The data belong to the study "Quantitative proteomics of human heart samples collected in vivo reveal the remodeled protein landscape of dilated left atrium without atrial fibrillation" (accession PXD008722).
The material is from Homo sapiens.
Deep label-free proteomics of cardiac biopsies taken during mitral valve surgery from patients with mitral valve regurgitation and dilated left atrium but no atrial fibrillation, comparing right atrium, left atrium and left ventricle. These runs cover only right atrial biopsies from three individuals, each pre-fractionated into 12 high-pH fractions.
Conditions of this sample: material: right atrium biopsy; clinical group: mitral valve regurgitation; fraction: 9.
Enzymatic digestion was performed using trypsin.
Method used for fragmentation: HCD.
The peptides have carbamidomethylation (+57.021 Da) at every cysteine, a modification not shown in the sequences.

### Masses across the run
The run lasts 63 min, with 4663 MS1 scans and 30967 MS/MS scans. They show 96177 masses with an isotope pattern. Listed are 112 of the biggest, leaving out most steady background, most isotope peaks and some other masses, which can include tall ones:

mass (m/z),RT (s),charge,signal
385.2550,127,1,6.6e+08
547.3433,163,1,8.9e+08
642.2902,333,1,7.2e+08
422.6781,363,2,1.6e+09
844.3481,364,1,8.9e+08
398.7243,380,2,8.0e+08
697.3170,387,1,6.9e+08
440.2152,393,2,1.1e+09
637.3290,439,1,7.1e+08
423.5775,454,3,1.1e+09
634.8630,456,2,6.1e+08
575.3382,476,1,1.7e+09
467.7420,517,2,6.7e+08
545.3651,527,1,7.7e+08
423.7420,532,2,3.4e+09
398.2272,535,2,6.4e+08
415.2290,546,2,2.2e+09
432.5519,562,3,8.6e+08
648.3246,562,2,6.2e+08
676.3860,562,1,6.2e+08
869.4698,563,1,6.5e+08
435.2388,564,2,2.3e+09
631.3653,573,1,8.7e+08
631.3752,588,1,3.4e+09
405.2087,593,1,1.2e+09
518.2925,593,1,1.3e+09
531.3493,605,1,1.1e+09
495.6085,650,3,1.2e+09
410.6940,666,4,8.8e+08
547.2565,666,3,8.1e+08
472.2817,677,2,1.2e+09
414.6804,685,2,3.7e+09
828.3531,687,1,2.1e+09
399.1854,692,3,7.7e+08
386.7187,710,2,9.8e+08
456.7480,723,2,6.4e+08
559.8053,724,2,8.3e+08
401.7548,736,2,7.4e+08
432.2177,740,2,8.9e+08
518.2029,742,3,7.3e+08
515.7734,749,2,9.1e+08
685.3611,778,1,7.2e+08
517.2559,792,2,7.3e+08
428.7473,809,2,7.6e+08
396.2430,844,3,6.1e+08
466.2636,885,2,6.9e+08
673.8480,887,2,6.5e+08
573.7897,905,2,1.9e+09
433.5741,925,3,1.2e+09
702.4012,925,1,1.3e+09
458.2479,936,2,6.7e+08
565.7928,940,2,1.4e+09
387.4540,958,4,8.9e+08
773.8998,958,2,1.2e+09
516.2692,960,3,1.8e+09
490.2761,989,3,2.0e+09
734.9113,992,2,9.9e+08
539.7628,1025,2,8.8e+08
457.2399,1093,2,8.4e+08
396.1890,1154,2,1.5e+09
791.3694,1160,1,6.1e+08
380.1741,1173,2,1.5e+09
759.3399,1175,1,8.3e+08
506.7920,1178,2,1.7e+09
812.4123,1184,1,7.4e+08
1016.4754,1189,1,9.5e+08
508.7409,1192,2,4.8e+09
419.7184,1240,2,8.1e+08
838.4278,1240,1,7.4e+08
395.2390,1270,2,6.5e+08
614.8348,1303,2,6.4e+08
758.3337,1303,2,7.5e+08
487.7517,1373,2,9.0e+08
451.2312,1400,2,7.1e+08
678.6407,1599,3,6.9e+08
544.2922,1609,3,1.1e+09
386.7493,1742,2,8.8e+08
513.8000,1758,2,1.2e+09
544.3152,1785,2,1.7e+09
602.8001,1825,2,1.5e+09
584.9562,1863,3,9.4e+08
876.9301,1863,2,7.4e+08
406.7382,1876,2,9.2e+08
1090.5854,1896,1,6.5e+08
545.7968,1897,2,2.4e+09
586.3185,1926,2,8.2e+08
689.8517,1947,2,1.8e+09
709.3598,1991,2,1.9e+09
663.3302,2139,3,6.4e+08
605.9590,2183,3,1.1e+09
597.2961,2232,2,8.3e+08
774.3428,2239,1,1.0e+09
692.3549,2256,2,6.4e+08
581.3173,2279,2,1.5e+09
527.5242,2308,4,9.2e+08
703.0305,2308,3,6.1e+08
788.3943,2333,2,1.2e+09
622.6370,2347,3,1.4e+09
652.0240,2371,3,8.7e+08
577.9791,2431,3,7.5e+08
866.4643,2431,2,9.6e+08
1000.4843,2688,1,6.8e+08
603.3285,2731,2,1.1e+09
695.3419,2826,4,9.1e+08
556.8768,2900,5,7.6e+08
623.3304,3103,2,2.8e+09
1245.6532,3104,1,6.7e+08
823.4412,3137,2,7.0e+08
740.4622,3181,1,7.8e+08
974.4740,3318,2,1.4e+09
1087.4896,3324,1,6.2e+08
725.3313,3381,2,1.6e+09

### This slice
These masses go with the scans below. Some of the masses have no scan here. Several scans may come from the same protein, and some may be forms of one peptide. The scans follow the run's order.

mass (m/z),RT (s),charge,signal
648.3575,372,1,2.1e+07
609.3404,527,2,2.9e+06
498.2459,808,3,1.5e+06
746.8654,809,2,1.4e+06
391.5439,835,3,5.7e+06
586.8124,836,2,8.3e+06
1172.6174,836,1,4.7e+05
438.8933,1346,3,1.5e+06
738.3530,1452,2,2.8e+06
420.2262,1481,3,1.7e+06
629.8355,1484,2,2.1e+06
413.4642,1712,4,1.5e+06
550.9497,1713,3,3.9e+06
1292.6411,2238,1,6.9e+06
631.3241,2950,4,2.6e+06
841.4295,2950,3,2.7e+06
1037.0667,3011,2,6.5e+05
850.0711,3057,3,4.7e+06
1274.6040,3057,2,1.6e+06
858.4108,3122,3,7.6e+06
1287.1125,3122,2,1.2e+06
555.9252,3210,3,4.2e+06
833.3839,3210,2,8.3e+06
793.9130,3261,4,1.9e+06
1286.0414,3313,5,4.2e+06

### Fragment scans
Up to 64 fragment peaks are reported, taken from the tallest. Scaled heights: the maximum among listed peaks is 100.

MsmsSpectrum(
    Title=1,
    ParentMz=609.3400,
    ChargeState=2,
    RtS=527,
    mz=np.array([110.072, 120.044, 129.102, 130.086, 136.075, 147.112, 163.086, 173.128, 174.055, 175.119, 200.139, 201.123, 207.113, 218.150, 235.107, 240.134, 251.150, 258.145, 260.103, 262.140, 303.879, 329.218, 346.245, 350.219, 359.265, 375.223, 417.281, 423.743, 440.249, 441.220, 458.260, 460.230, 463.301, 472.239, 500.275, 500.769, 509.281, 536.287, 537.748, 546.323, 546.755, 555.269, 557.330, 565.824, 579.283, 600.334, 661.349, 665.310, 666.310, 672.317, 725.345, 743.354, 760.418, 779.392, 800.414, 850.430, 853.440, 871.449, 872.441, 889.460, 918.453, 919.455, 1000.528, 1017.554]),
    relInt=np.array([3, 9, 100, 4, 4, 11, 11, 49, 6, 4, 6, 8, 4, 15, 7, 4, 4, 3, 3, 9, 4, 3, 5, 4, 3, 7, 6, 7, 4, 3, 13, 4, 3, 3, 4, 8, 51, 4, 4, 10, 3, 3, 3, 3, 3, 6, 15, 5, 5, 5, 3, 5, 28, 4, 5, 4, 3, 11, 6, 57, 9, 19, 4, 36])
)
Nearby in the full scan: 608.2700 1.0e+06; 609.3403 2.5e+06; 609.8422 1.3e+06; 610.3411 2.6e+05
Annotation:
- 129.102: y(1)-H2O+
- 130.086: y(1)-NH3+
- 147.112: y(1)+
- 173.128: a(2)+
- 200.139: y(2)-H2O+
- 201.123: b(2)+
- 218.150: y(2)+
- 240.134: KE-H2O internal
- 258.145: KE internal
- 329.218: b(3)+
- 346.245: y(3)+
- 417.281: y(4)+
- 440.249: b(4)-H2O+
- 458.260: b(4)+
- 472.239: KEVD internal
- 500.275: y(9)-H2O++
- 500.769: b(9)++
- 509.281: y(9)++
- 536.287: b(10)++
- 546.323: y(5)+
- 557.330: b(5)+
- 565.824: y(10)++
- 600.334: p-H2O++
- 661.349: y(6)+
- 760.418: y(7)+
- 871.449: y(8)-H2O+
- 872.441: b(8)+
- 889.460: y(8)+
- 1000.528: b(9)+
- 1017.554: y(9)+
Best candidate: SIKEVDEAKAK (99%)
Protein: Calpastatin (CAST, P20810)

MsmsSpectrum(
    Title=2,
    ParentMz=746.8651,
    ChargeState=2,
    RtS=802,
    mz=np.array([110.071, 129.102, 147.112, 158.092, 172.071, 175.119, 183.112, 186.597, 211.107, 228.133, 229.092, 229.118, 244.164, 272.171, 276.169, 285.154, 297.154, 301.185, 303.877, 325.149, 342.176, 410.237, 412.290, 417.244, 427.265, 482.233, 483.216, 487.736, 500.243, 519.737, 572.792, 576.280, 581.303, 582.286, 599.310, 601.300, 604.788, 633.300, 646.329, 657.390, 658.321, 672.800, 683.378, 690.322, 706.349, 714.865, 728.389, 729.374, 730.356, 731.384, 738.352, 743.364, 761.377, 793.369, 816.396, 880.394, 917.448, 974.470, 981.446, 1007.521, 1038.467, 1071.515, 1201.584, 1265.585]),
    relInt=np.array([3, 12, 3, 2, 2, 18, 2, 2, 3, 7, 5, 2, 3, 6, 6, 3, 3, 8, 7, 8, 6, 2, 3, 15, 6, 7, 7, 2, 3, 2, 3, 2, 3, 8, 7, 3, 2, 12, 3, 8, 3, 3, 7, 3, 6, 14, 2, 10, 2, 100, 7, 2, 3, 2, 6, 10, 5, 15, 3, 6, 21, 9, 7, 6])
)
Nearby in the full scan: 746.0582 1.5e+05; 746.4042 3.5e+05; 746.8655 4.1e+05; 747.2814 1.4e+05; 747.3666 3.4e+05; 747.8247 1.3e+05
Annotation:
- 129.102: y(1)-H2O+
- 147.112: y(1)+
- 211.107: b(2)-NH3+
- 228.133: b(2)+
- 229.092: NGG internal
- 244.164: y(2)+
- 285.154: b(3)+
- 301.185: y(3)+
- 325.149: b(4)-NH3+
- 342.176: b(4)+
- 487.736: y(10)-CH4SO++
- 519.737: y(10)++
- 572.792: y(12)-CH4SO++
- 576.280: y(11)++
- 601.300: y(13)-CH4SO++
- 604.788: y(12)++
- 633.300: y(13)++
- 646.329: y(6)+
- 658.321: y(14)-CH4SO++
- 690.322: y(14)++
- 714.865: p-CH4SO++
- 738.352: p-NH3++
- 793.369: y(7)+
- 816.396: y(8)-CH4SO+
- 880.394: y(8)+
- 917.448: y(9)-CH4SO+
- 974.470: y(10)-CH4SO+
- 981.446: y(9)+
- 1038.467: y(10)+
- 1265.585: y(13)+
Best candidate: LNGGLGTSM(+15.99)GCKGPK (99%)
Protein: UTP--glucose-1-phosphate uridylyltransferase (UGP2, Q16851)

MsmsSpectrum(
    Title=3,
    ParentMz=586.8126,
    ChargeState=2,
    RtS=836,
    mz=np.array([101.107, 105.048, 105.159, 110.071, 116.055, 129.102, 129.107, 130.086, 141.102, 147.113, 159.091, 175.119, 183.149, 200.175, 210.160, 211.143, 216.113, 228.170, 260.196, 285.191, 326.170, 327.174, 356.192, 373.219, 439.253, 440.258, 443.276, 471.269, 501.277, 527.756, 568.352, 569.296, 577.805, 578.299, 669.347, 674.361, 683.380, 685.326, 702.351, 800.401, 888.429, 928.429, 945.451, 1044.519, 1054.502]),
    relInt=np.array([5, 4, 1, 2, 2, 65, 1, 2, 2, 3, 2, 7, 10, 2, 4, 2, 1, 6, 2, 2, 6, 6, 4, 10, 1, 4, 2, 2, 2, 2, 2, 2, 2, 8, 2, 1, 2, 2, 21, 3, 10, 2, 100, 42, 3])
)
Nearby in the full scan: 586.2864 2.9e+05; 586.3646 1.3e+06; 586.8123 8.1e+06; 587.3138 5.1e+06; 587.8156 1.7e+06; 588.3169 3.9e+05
Annotation:
- 101.107: a(1)+
- 159.091: immonium W
- 175.119: y(1)+
- 200.175: a(2)+
- 210.160: b(2)-H2O+
- 211.143: b(2)-NH3+
- 228.170: b(2)+
- 285.191: b(3)+
- 356.192: y(3)-NH3+
- 373.219: y(3)+
- 443.276: a(4)+
- 471.269: b(4)+
- 501.277: y(4)+
- 577.805: p-H2O++
- 578.299: p-NH3++
- 685.326: y(6)-NH3+
- 702.351: y(6)+
- 800.401: b(7)+
- 888.429: y(7)+
- 928.429: y(8)-NH3+
- 945.451: y(8)+
- 1044.519: y(9)+
Best candidate: KVGWNSQPTR (99%)
Protein: Isobutyryl-CoA dehydrogenase, mitochondrial (ACAD8, Q9UKU7)

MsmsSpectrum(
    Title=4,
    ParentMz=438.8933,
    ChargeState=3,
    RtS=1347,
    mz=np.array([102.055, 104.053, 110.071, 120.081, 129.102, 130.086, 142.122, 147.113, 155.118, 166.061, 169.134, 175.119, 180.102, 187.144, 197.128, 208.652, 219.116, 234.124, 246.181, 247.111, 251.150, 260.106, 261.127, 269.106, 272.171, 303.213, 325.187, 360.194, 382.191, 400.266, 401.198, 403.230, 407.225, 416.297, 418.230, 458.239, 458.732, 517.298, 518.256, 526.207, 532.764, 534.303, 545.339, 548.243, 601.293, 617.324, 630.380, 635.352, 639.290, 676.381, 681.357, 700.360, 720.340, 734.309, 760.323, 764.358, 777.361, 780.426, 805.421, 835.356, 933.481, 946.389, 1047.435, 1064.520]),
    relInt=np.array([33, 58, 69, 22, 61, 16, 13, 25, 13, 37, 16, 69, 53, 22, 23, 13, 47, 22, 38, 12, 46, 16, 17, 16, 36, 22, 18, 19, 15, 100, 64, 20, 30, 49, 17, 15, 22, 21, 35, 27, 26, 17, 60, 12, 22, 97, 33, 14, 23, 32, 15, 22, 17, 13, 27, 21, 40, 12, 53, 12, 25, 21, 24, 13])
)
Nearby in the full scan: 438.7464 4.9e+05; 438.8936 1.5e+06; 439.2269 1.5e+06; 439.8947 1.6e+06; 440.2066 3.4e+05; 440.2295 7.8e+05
Annotation:
- 102.055: immonium E
- 104.053: immonium M
- 110.071: immonium H
- 175.119: y(1)+
- 208.652: y(3)++
- 251.150: b(2)+
- 303.213: y(2)+
- 382.191: b(3)+
- 401.198: y(9)+++
- 416.297: y(3)+
- 458.239: y(7)-H2O++
- 458.732: y(7)-NH3++
- 526.207: HMQE internal
- 532.764: y(8)++
- 545.339: y(4)+
- 601.293: y(9)++
- 639.290: b(5)+
- 676.381: y(5)+
- 805.421: y(6)+
- 933.481: y(7)+
- 1064.520: y(8)+
Best candidate: IHMQEMELKR (99%)
Protein: RalBP1-associated Eps domain-containing protein 1 (REPS1, Q96D71)

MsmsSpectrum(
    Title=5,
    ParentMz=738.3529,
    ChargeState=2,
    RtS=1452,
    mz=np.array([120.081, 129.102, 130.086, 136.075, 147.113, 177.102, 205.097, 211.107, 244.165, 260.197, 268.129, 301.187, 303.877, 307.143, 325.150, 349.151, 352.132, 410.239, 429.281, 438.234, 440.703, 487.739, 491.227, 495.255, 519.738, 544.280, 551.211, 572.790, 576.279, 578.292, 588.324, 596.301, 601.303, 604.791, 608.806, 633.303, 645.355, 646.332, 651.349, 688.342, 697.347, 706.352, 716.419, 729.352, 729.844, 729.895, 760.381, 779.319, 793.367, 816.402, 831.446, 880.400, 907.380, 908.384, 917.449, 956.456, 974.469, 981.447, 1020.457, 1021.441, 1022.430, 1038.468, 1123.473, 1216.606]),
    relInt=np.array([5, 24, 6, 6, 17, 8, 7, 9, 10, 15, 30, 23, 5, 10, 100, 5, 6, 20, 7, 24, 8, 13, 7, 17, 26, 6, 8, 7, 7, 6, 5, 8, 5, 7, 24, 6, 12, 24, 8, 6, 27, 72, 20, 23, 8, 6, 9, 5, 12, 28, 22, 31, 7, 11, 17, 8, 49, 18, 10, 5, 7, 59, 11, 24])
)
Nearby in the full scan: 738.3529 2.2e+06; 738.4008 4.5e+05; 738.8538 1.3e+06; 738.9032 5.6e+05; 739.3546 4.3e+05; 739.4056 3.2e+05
Relative to scan 2, the neutral mass is about 17.02 Da lighter. The peaks in common include that scan's y(7)+, y(8)+, y(9)+, y(10)+, y(10)++, y(11)++, y(12)++ and y(13)++. Moved by the same mass: scan 2's b(2)+ to 211.107, b(3)+ to 268.129, b(4)+ to 325.150.
Annotation:
- 129.102: y(1)-H2O+
- 130.086: y(1)-NH3+
- 147.113: y(1)+
- 211.107: b(2)+
- 244.165: y(2)+
- 268.129: b(3)+
- 301.187: y(3)+
- 307.143: b(4)-H2O+
- 325.150: b(4)+
- 410.239: a(5)+
- 429.281: y(4)+
- 438.234: b(5)+
- 440.703: y(8)++
- 487.739: y(10)-CH4SO++
- 491.227: y(9)++
- 495.255: b(6)+
- 519.738: y(10)++
- 544.280: y(11)-CH4SO++
- 572.790: y(12)-CH4SO++
- 576.279: y(11)++
- 578.292: b(7)-H2O+
- 596.301: b(7)+
- 601.303: y(13)-CH4SO++
- 604.791: y(12)++
- 633.303: y(13)++
- 646.332: y(6)+
- 706.352: p-CH4SO++
- 729.352: p-H2O++
- 729.844: p-NH3++
- 793.367: y(7)+
- 816.402: y(8)-CH4SO+
- 880.400: y(8)+
- 917.449: y(9)-CH4SO+
- 974.469: y(10)-CH4SO+
- 981.447: y(9)+
- 1020.457: y(10)-H2O+
- 1021.441: y(10)-NH3+
- 1038.468: y(10)+
Best candidate: LN(-17.03)GGLGTSM(+15.99)GCKGPK (75%)
Protein: UTP--glucose-1-phosphate uridylyltransferase (UGP2, Q16851), if the peptide is right

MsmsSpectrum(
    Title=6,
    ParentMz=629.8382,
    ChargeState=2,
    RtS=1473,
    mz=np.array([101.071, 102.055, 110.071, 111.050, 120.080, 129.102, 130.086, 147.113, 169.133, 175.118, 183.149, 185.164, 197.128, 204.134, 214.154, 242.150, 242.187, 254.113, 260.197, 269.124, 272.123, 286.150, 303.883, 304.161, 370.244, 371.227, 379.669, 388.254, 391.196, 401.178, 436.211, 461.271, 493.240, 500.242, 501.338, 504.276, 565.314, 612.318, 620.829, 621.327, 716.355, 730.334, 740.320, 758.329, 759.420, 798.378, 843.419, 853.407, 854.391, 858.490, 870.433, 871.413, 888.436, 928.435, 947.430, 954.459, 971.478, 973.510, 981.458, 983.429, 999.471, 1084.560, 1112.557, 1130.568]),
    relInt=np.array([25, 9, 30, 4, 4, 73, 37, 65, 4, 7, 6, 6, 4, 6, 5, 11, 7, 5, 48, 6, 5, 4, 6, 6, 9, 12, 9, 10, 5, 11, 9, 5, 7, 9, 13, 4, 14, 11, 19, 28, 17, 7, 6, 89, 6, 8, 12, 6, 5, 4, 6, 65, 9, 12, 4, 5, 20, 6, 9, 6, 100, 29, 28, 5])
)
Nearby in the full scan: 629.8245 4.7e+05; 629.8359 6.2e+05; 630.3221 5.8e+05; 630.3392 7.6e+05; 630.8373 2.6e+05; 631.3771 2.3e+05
Annotation:
- 101.071: immonium Q
- 102.055: a(1)+
- 129.102: y(1)-H2O+
- 130.086: y(1)-NH3+
- 147.113: y(1)+
- 214.154: LQ-CO internal
- 242.150: LQ internal
- 242.187: y(2)-H2O+
- 260.197: y(2)+
- 269.124: b(2)-NH3+
- 286.150: b(2)+
- 370.244: y(3)-H2O+
- 371.227: y(3)-NH3+
- 379.669: b(6)++
- 388.254: y(3)+
- 401.178: b(3)+
- 436.211: b(7)++
- 500.242: b(4)+
- 501.338: y(4)+
- 565.314: y(9)++
- 620.829: p-H2O++
- 621.327: p-NH3++
- 730.334: a(6)+
- 740.320: b(6)-H2O+
- 758.329: b(6)+
- 759.420: y(6)+
- 843.419: a(7)+
- 853.407: b(7)-H2O+
- 854.391: b(7)-NH3+
- 858.490: y(7)+
- 871.413: b(7)+
- 971.478: a(8)+
- 973.510: y(8)+
- 981.458: b(8)-H2O+
- 999.471: b(8)+
- 1084.560: a(9)+
- 1112.557: b(9)+
Best candidate: ERDVEELQLK (99%)
Protein: CAP-Gly domain-containing linker protein 1 (CLIP1, P30622)

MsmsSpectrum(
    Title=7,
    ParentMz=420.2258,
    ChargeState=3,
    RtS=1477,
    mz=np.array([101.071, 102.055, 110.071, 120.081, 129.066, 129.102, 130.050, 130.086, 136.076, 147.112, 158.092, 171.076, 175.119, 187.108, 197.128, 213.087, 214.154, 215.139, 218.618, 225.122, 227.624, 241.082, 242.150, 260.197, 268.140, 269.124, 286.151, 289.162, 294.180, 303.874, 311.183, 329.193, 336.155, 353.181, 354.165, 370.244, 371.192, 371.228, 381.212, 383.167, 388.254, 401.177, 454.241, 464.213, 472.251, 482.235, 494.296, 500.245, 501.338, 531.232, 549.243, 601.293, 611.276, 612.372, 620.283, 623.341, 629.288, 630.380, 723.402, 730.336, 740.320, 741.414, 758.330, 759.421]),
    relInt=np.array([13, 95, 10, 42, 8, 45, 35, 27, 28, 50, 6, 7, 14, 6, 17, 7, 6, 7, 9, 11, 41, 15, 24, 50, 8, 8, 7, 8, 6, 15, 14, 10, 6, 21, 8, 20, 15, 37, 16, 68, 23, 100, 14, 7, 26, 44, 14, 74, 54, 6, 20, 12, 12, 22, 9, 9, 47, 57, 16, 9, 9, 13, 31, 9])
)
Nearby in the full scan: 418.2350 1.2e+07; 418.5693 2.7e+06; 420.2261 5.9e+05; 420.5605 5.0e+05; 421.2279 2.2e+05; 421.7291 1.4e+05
Same neutral mass as scan 6, at another charge and at about the same time. Shared peaks include scan 6's b(3)+, b(4)+, b(6)+, y(1)+, y(2)+, y(3)+, y(4)+ and y(6)+.
Annotation:
- 101.071: immonium Q
- 102.055: a(1)+
- 129.102: y(1)-H2O+
- 130.086: y(1)-NH3+
- 147.112: y(1)+
- 214.154: LQ-CO internal
- 242.150: LQ internal
- 260.197: y(2)+
- 268.140: b(2)-H2O+
- 269.124: b(2)-NH3+
- 286.151: b(2)+
- 353.181: ELQ-H2O internal
- 370.244: y(3)-H2O+
- 371.192: ELQ internal
- 371.228: y(3)-NH3+
- 383.167: b(3)-H2O+
- 388.254: y(3)+
- 401.177: b(3)+
- 472.251: a(4)+
- 482.235: b(4)-H2O+
- 500.245: b(4)+
- 501.338: y(4)+
- 601.293: a(5)+
- 611.276: b(5)-H2O+
- 612.372: y(5)-H2O+
- 629.288: b(5)+
- 630.380: y(5)+
- 730.336: a(6)+
- 740.320: b(6)-H2O+
- 741.414: y(6)-H2O+
- 758.330: b(6)+
- 759.421: y(6)+
Best candidate: ERDVEELQLK (99%)
Protein: CAP-Gly domain-containing linker protein 1 (CLIP1, P30622)

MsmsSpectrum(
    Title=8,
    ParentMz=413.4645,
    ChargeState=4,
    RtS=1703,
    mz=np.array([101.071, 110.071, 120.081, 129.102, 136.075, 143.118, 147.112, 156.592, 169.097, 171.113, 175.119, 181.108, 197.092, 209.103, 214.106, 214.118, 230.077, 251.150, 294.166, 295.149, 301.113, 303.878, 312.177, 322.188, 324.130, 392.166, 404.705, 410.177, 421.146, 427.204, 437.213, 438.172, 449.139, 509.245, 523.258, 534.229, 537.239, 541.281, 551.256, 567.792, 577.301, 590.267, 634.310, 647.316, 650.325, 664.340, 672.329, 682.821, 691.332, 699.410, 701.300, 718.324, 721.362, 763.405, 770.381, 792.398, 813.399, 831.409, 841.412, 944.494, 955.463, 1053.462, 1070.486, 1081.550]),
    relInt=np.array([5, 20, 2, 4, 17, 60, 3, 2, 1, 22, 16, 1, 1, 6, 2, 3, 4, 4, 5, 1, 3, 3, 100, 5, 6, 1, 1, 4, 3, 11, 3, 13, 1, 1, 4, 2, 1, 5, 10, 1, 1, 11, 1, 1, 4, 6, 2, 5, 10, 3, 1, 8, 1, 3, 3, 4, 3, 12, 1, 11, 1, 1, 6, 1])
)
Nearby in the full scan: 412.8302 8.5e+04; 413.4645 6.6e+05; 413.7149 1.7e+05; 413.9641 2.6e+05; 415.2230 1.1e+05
Annotation:
- 101.071: immonium Q
- 110.071: immonium H
- 136.075: immonium Y
- 143.118: a(2)+
- 156.592: y(2)++
- 171.113: b(2)+
- 175.119: y(1)+
- 181.108: AH-CO internal
- 209.103: AH internal
- 214.106: y(3)++
- 214.118: VN internal
- 230.077: ND internal
- 251.150: HL internal
- 294.166: y(2)-H2O+
- 295.149: y(2)-NH3+
- 301.113: NDA internal
- 312.177: y(2)+
- 322.188: AHL internal
- 324.130: DAH internal
- 410.177: y(3)-NH3+
- 427.204: y(3)+
- 437.213: DAHL internal
- 438.172: NDAH internal
- 541.281: y(8)++
- 590.267: y(4)+
- 634.310: y(10)++
- 682.821: y(11)-NH3++
- 691.332: y(11)++
- 701.300: y(5)-NH3+
- 718.324: y(5)+
- 831.409: y(6)+
- 944.494: y(7)+
- 1081.550: y(8)+
Best candidate: VAVNDAHLLQYN(+0.98)HR (99%)
Protein: Galectin-3 (LGALS3, P17931)

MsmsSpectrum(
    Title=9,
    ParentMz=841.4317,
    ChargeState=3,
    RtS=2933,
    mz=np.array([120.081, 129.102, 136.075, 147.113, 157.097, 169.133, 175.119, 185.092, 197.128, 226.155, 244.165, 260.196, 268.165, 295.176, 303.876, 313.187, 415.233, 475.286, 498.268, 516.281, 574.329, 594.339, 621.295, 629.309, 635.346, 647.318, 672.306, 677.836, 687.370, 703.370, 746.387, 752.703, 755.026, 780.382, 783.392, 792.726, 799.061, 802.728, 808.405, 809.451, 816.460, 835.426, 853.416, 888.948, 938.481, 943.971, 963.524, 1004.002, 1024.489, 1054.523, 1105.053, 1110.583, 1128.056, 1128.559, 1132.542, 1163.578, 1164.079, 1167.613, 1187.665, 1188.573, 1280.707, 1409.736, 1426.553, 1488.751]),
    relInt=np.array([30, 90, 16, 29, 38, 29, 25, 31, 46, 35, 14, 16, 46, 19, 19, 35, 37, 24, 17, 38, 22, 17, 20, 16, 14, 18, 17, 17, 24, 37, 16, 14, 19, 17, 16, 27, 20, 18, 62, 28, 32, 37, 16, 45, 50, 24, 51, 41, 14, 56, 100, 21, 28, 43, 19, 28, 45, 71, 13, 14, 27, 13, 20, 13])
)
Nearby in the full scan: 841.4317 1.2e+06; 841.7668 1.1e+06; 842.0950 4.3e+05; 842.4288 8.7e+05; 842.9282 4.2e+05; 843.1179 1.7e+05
Annotation:
- 120.081: immonium F
- 157.097: b(3)++
- 175.119: y(1)+
- 185.092: b(2)+
- 295.176: b(3)-H2O+
- 313.187: b(3)+
- 574.329: y(5)+
- 621.295: b(12)++
- 635.346: b(7)+
- 677.836: b(13)++
- 703.370: y(6)+
- 816.460: y(7)+
- 835.426: p-NH3+++
- 853.416: b(16)++
- 943.971: y(16)++
- 963.524: y(8)+
- 1105.053: y(20)++
- 1110.583: y(9)+
- 1167.613: y(10)+
- 1280.707: y(11)+
- 1409.736: y(12)+
Best candidate: SPKPGPAPHDQELGFFLETGLQR isolated at M+1 (99%)
Protein: Tetratricopeptide repeat protein 7B (TTC7B, Q86TV6)

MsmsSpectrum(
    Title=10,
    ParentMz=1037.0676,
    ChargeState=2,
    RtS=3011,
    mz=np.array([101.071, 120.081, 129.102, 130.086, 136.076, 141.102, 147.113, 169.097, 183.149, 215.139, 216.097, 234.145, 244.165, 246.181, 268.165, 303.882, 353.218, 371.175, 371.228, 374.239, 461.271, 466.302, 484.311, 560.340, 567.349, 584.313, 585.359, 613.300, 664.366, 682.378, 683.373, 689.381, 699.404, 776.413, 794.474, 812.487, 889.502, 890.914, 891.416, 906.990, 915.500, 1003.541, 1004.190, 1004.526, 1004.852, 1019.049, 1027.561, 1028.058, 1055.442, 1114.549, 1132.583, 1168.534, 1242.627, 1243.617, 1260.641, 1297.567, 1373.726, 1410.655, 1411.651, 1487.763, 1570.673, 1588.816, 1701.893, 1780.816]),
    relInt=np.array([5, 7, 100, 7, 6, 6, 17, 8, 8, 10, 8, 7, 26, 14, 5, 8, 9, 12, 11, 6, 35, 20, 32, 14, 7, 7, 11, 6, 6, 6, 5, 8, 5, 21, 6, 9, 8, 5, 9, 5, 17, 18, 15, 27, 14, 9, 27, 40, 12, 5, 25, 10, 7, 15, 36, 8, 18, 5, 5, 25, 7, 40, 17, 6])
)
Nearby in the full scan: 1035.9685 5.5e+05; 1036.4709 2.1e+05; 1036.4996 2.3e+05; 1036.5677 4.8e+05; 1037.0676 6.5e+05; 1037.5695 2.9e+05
Annotation:
- 101.071: immonium Q
- 129.102: y(1)-H2O+
- 130.086: y(1)-NH3+
- 147.113: y(1)+
- 215.139: a(2)+
- 216.097: TN internal
- 246.181: y(2)+
- 353.218: b(3)-H2O+
- 371.228: b(3)+
- 374.239: y(3)+
- 461.271: y(4)+
- 466.302: b(4)-H2O+
- 484.311: b(4)+
- 560.340: y(5)+
- 567.349: b(5)-H2O+
- 585.359: b(5)+
- 682.378: b(6)-NH3+
- 683.373: b(12)-H2O++
- 689.381: y(6)+
- 699.404: b(6)+
- 776.413: y(7)+
- 794.474: b(7)-H2O+
- 812.487: b(7)+
- 889.502: y(8)+
- 906.990: y(16)-NH3++
- 915.500: y(16)++
- 1003.541: y(9)+
- 1027.561: p-H2O++
- 1028.058: p-NH3++
- 1132.583: y(10)+
- 1242.627: y(11)-H2O+
- 1243.617: y(11)-NH3+
- 1260.641: y(11)+
- 1373.726: y(12)+
- 1487.763: y(13)+
- 1588.816: y(14)+
- 1701.893: y(15)+
Best candidate: ELKLTNLQENLSEVSQVK isolated at M+1 (99%)
Protein: CAP-Gly domain-containing linker protein 1 (CLIP1, P30622)

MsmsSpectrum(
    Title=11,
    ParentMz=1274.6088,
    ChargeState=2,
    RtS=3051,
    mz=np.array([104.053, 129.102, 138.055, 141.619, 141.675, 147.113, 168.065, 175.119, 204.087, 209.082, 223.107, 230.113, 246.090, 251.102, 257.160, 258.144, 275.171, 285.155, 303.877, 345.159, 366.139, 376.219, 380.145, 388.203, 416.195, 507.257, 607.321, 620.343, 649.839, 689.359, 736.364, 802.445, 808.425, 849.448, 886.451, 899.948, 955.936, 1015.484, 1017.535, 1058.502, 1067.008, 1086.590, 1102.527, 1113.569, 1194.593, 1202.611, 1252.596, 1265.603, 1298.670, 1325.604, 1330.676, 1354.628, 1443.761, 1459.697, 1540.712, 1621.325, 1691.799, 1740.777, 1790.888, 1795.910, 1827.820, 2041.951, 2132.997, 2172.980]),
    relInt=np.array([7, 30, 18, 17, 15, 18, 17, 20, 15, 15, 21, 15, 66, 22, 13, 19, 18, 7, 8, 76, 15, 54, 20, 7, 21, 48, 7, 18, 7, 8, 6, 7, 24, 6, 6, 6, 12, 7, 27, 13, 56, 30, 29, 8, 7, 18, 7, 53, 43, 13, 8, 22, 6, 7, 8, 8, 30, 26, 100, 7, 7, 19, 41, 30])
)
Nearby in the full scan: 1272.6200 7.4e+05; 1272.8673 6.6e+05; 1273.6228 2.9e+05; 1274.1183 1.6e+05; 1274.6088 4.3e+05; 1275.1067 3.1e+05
Annotation:
- 104.053: immonium M
- 129.102: y(1)-H2O+
- 147.113: y(1)+
- 230.113: TQ internal
- 246.090: b(2)+
- 257.160: y(2)-H2O+
- 258.144: y(2)-NH3+
- 275.171: y(2)+
- 285.155: NVA internal
- 345.159: b(3)+
- 376.219: y(3)+
- 388.203: a(4)+
- 416.195: b(4)+
- 507.257: y(4)+
- 620.343: y(5)+
- 808.425: y(7)+
- 955.936: b(17)-H2O++
- 1058.502: y(18)-NH3++
- 1067.008: y(18)++
- 1102.527: y(19)++
- 1194.593: y(10)+
- 1265.603: p-H2O++
- 1354.628: b(12)+
- 1540.712: b(13)+
- 1691.799: y(14)+
- 1740.777: b(15)+
- 1827.820: b(16)+
- 2041.951: b(18)+
- 2132.997: y(18)+
- 2172.980: b(19)+
Best candidate: MNVAPACLPERDWAESTLMTQK (99%)
Protein: Coagulation factor X (F10, P00742)

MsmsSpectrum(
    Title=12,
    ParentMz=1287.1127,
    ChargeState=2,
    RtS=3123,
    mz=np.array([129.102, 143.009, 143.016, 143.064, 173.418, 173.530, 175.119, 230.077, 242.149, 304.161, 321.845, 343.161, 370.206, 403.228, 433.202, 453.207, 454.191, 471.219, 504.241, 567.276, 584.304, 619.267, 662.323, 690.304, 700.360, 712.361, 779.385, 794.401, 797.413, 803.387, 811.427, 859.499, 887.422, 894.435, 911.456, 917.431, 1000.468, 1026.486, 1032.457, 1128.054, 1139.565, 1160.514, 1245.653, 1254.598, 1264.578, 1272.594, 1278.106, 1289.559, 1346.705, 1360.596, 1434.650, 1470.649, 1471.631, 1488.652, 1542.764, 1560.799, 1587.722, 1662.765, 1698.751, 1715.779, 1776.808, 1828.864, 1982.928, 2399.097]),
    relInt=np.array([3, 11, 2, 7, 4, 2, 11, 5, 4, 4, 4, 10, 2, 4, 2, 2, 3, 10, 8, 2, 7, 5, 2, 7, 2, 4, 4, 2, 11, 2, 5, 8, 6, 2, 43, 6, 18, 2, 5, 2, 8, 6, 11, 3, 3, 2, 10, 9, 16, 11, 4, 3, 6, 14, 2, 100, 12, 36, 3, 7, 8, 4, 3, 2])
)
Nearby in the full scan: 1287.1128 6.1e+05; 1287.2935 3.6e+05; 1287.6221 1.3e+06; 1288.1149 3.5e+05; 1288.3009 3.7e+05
Annotation:
- 175.119: y(1)+
- 304.161: y(2)+
- 343.161: IDN internal
- 403.228: y(3)+
- 700.360: y(6)+
- 779.385: y(13)++
- 797.413: y(7)+
- 887.422: b(8)+
- 894.435: y(8)-NH3+
- 911.456: y(8)+
- 1000.468: y(17)++
- 1026.486: y(9)+
- 1139.565: y(10)+
- 1254.598: y(11)+
- 1278.106: p-H2O++
- 1434.650: b(12)+
- 1662.765: b(14)+
- 1776.808: b(15)+
- 2399.097: b(21)+
Best candidate: LSLMEPESEFRDIDNPPAEVER (99%)
Protein: Perilipin-1 (PLIN1, O60240)

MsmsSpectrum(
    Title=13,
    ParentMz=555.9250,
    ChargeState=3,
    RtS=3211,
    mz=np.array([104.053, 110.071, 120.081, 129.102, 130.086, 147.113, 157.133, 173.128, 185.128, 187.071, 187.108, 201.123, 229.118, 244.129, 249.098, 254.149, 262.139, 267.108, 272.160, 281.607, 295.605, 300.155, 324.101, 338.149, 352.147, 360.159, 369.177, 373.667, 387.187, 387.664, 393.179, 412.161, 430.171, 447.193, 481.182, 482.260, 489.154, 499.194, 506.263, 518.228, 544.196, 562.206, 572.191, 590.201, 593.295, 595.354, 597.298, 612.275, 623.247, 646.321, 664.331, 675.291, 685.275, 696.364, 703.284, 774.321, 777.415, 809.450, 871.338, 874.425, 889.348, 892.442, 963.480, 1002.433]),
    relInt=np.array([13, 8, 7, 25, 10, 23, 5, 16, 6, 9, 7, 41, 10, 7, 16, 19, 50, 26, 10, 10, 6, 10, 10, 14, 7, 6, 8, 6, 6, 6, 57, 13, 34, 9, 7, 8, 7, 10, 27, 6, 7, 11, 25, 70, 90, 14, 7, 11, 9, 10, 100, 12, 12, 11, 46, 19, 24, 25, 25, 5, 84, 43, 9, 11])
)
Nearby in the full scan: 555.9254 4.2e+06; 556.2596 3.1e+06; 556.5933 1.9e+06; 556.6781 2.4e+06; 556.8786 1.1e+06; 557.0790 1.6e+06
Annotation:
- 104.053: immonium M
- 110.071: immonium H
- 129.102: y(1)-H2O+
- 130.086: y(1)-NH3+
- 147.113: y(1)+
- 157.133: LA-CO internal
- 173.128: SL-CO internal
- 185.128: LA internal
- 187.071: AD internal
- 201.123: SL internal
- 229.118: DL internal
- 244.129: y(2)-H2O+
- 249.098: b(2)-H2O+
- 254.149: LAS-H2O internal
- 262.139: y(2)+
- 267.108: b(2)+
- 272.160: LAS internal
- 295.605: b(4)++
- 300.155: LAD internal
- 324.101: YC internal
- 352.147: b(5)++
- 360.159: LMD internal
- 387.187: DLAS internal
- 387.664: b(6)++
- 393.179: y(3)+
- 412.161: b(3)-H2O+
- 430.171: b(3)+
- 447.193: SLMD internal
- 506.263: y(4)+
- 562.206: a(4)+
- 572.191: b(4)-H2O+
- 590.201: b(4)+
- 593.295: y(5)+
- 646.321: y(6)-H2O+
- 664.331: y(6)+
- 675.291: a(5)+
- 685.275: b(5)-H2O+
- 703.284: b(5)+
- 774.321: b(6)+
- 777.415: y(7)+
- 871.338: b(7)-H2O+
- 874.425: y(8)-H2O+
- 889.348: b(7)+
- 892.442: y(8)+
- 963.480: y(9)+
- 1002.433: b(8)+
Best candidate: EHYCLADLASLMDK (99%)
Protein: Small ribosomal subunit protein mS27 (MRPS27, Q92552)

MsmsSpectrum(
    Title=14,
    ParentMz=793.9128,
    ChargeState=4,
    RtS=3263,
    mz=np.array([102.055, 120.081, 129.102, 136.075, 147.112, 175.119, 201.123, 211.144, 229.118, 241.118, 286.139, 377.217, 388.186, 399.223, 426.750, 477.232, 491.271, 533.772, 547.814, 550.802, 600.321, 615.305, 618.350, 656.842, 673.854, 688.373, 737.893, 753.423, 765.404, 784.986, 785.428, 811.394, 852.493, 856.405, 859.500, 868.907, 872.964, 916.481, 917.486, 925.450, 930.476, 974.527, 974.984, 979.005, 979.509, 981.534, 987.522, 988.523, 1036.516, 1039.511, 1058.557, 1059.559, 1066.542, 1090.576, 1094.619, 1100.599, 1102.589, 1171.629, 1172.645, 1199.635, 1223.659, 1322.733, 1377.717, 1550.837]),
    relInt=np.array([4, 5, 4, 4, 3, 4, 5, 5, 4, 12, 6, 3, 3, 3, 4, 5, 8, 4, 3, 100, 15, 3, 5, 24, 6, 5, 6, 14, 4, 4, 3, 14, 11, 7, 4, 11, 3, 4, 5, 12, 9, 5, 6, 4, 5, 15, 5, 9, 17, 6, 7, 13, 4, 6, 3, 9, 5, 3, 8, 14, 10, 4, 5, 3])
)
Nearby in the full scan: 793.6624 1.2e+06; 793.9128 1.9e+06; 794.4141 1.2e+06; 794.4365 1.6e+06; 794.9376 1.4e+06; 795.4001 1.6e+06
Annotation:
- 102.055: immonium E
- 175.119: y(1)+
- 201.123: VE-CO internal
- 211.144: PL internal
- 229.118: VE internal
- 286.139: LDG internal
- 377.217: b(7)++
- 426.750: b(8)++
- 491.271: b(9)++
- 547.814: b(10)++
- 550.802: y(9)++
- 656.842: y(11)++
- 753.423: b(7)+
- 811.394: y(14)++
- 852.493: b(8)+
- 868.907: y(15)++
- 872.964: b(16)++
- 925.450: y(16)++
- 930.476: b(17)++
- 974.984: y(17)++
- 979.005: b(18)++
- 979.509: b(18)++ isotope
- 981.534: b(9)+
- 1036.516: b(19)++
- 1039.511: y(18)++
- 1094.619: b(10)+
- 1100.599: y(9)+
- 1223.659: b(11)+
- 1322.733: b(12)+
- 1550.837: b(14)+
Best candidate: DVRTPLAVELEVLDGHDPDPGRLLCQTR isolated at M+1 (90%)
Protein: Acyl-coenzyme A thioesterase 2, mitochondrial (ACOT2, P49753)

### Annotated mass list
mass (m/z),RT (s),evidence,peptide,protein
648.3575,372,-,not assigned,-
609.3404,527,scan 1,SIKEVDEAKAK,CAST
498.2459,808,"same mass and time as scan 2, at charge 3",LNGGLGTSM(+15.99)GCKGPK,UGP2
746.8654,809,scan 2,LNGGLGTSM(+15.99)GCKGPK,UGP2
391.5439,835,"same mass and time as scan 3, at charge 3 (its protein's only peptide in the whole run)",KVGWNSQPTR,ACAD8 (rests on one peptide)
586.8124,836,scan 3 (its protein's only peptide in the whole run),KVGWNSQPTR,ACAD8 (rests on one peptide)
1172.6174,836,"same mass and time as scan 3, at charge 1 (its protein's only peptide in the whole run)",KVGWNSQPTR,ACAD8 (rests on one peptide)
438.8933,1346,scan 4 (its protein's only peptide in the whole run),IHMQEMELKR,REPS1 (rests on one peptide)
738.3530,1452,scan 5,LN(-17.03)GGLGTSM(+15.99)GCKGPK (uncertain),"UGP2, if the peptide is right"
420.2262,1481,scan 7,ERDVEELQLK,CLIP1
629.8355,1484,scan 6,ERDVEELQLK,CLIP1
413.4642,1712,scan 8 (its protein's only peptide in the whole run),VAVNDAHLLQYN(+0.98)HR,LGALS3 (rests on one peptide)
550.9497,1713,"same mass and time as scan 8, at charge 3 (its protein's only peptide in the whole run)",VAVNDAHLLQYN(+0.98)HR,LGALS3 (rests on one peptide)
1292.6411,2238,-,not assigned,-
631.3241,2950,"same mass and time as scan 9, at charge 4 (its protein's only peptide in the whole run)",SPKPGPAPHDQELGFFLETGLQR isolated at M+1,TTC7B (rests on one peptide)
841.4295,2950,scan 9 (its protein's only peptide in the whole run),SPKPGPAPHDQELGFFLETGLQR isolated at M+1,TTC7B (rests on one peptide)
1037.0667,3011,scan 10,ELKLTNLQENLSEVSQVK isolated at M+1,CLIP1
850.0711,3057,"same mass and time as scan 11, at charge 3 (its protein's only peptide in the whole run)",MNVAPACLPERDWAESTLMTQK,F10 (rests on one peptide)
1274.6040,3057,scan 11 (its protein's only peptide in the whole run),MNVAPACLPERDWAESTLMTQK,F10 (rests on one peptide)
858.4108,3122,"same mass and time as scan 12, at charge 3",LSLMEPESEFRDIDNPPAEVER,PLIN1
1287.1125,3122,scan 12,LSLMEPESEFRDIDNPPAEVER,PLIN1
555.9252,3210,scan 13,EHYCLADLASLMDK,MRPS27
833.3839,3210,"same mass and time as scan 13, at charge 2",EHYCLADLASLMDK,MRPS27
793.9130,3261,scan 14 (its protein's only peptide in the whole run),DVRTPLAVELEVLDGHDPDPGRLLCQTR isolated at M+1,ACOT2 (rests on one peptide)
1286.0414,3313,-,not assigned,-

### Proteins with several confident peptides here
- Scans 6, 7 and 10: 2 peptides of CAP-Gly domain-containing linker protein 1 (CLIP1, P30622). These scans cover residues 829-846 and 955-964 of its 1438 residues.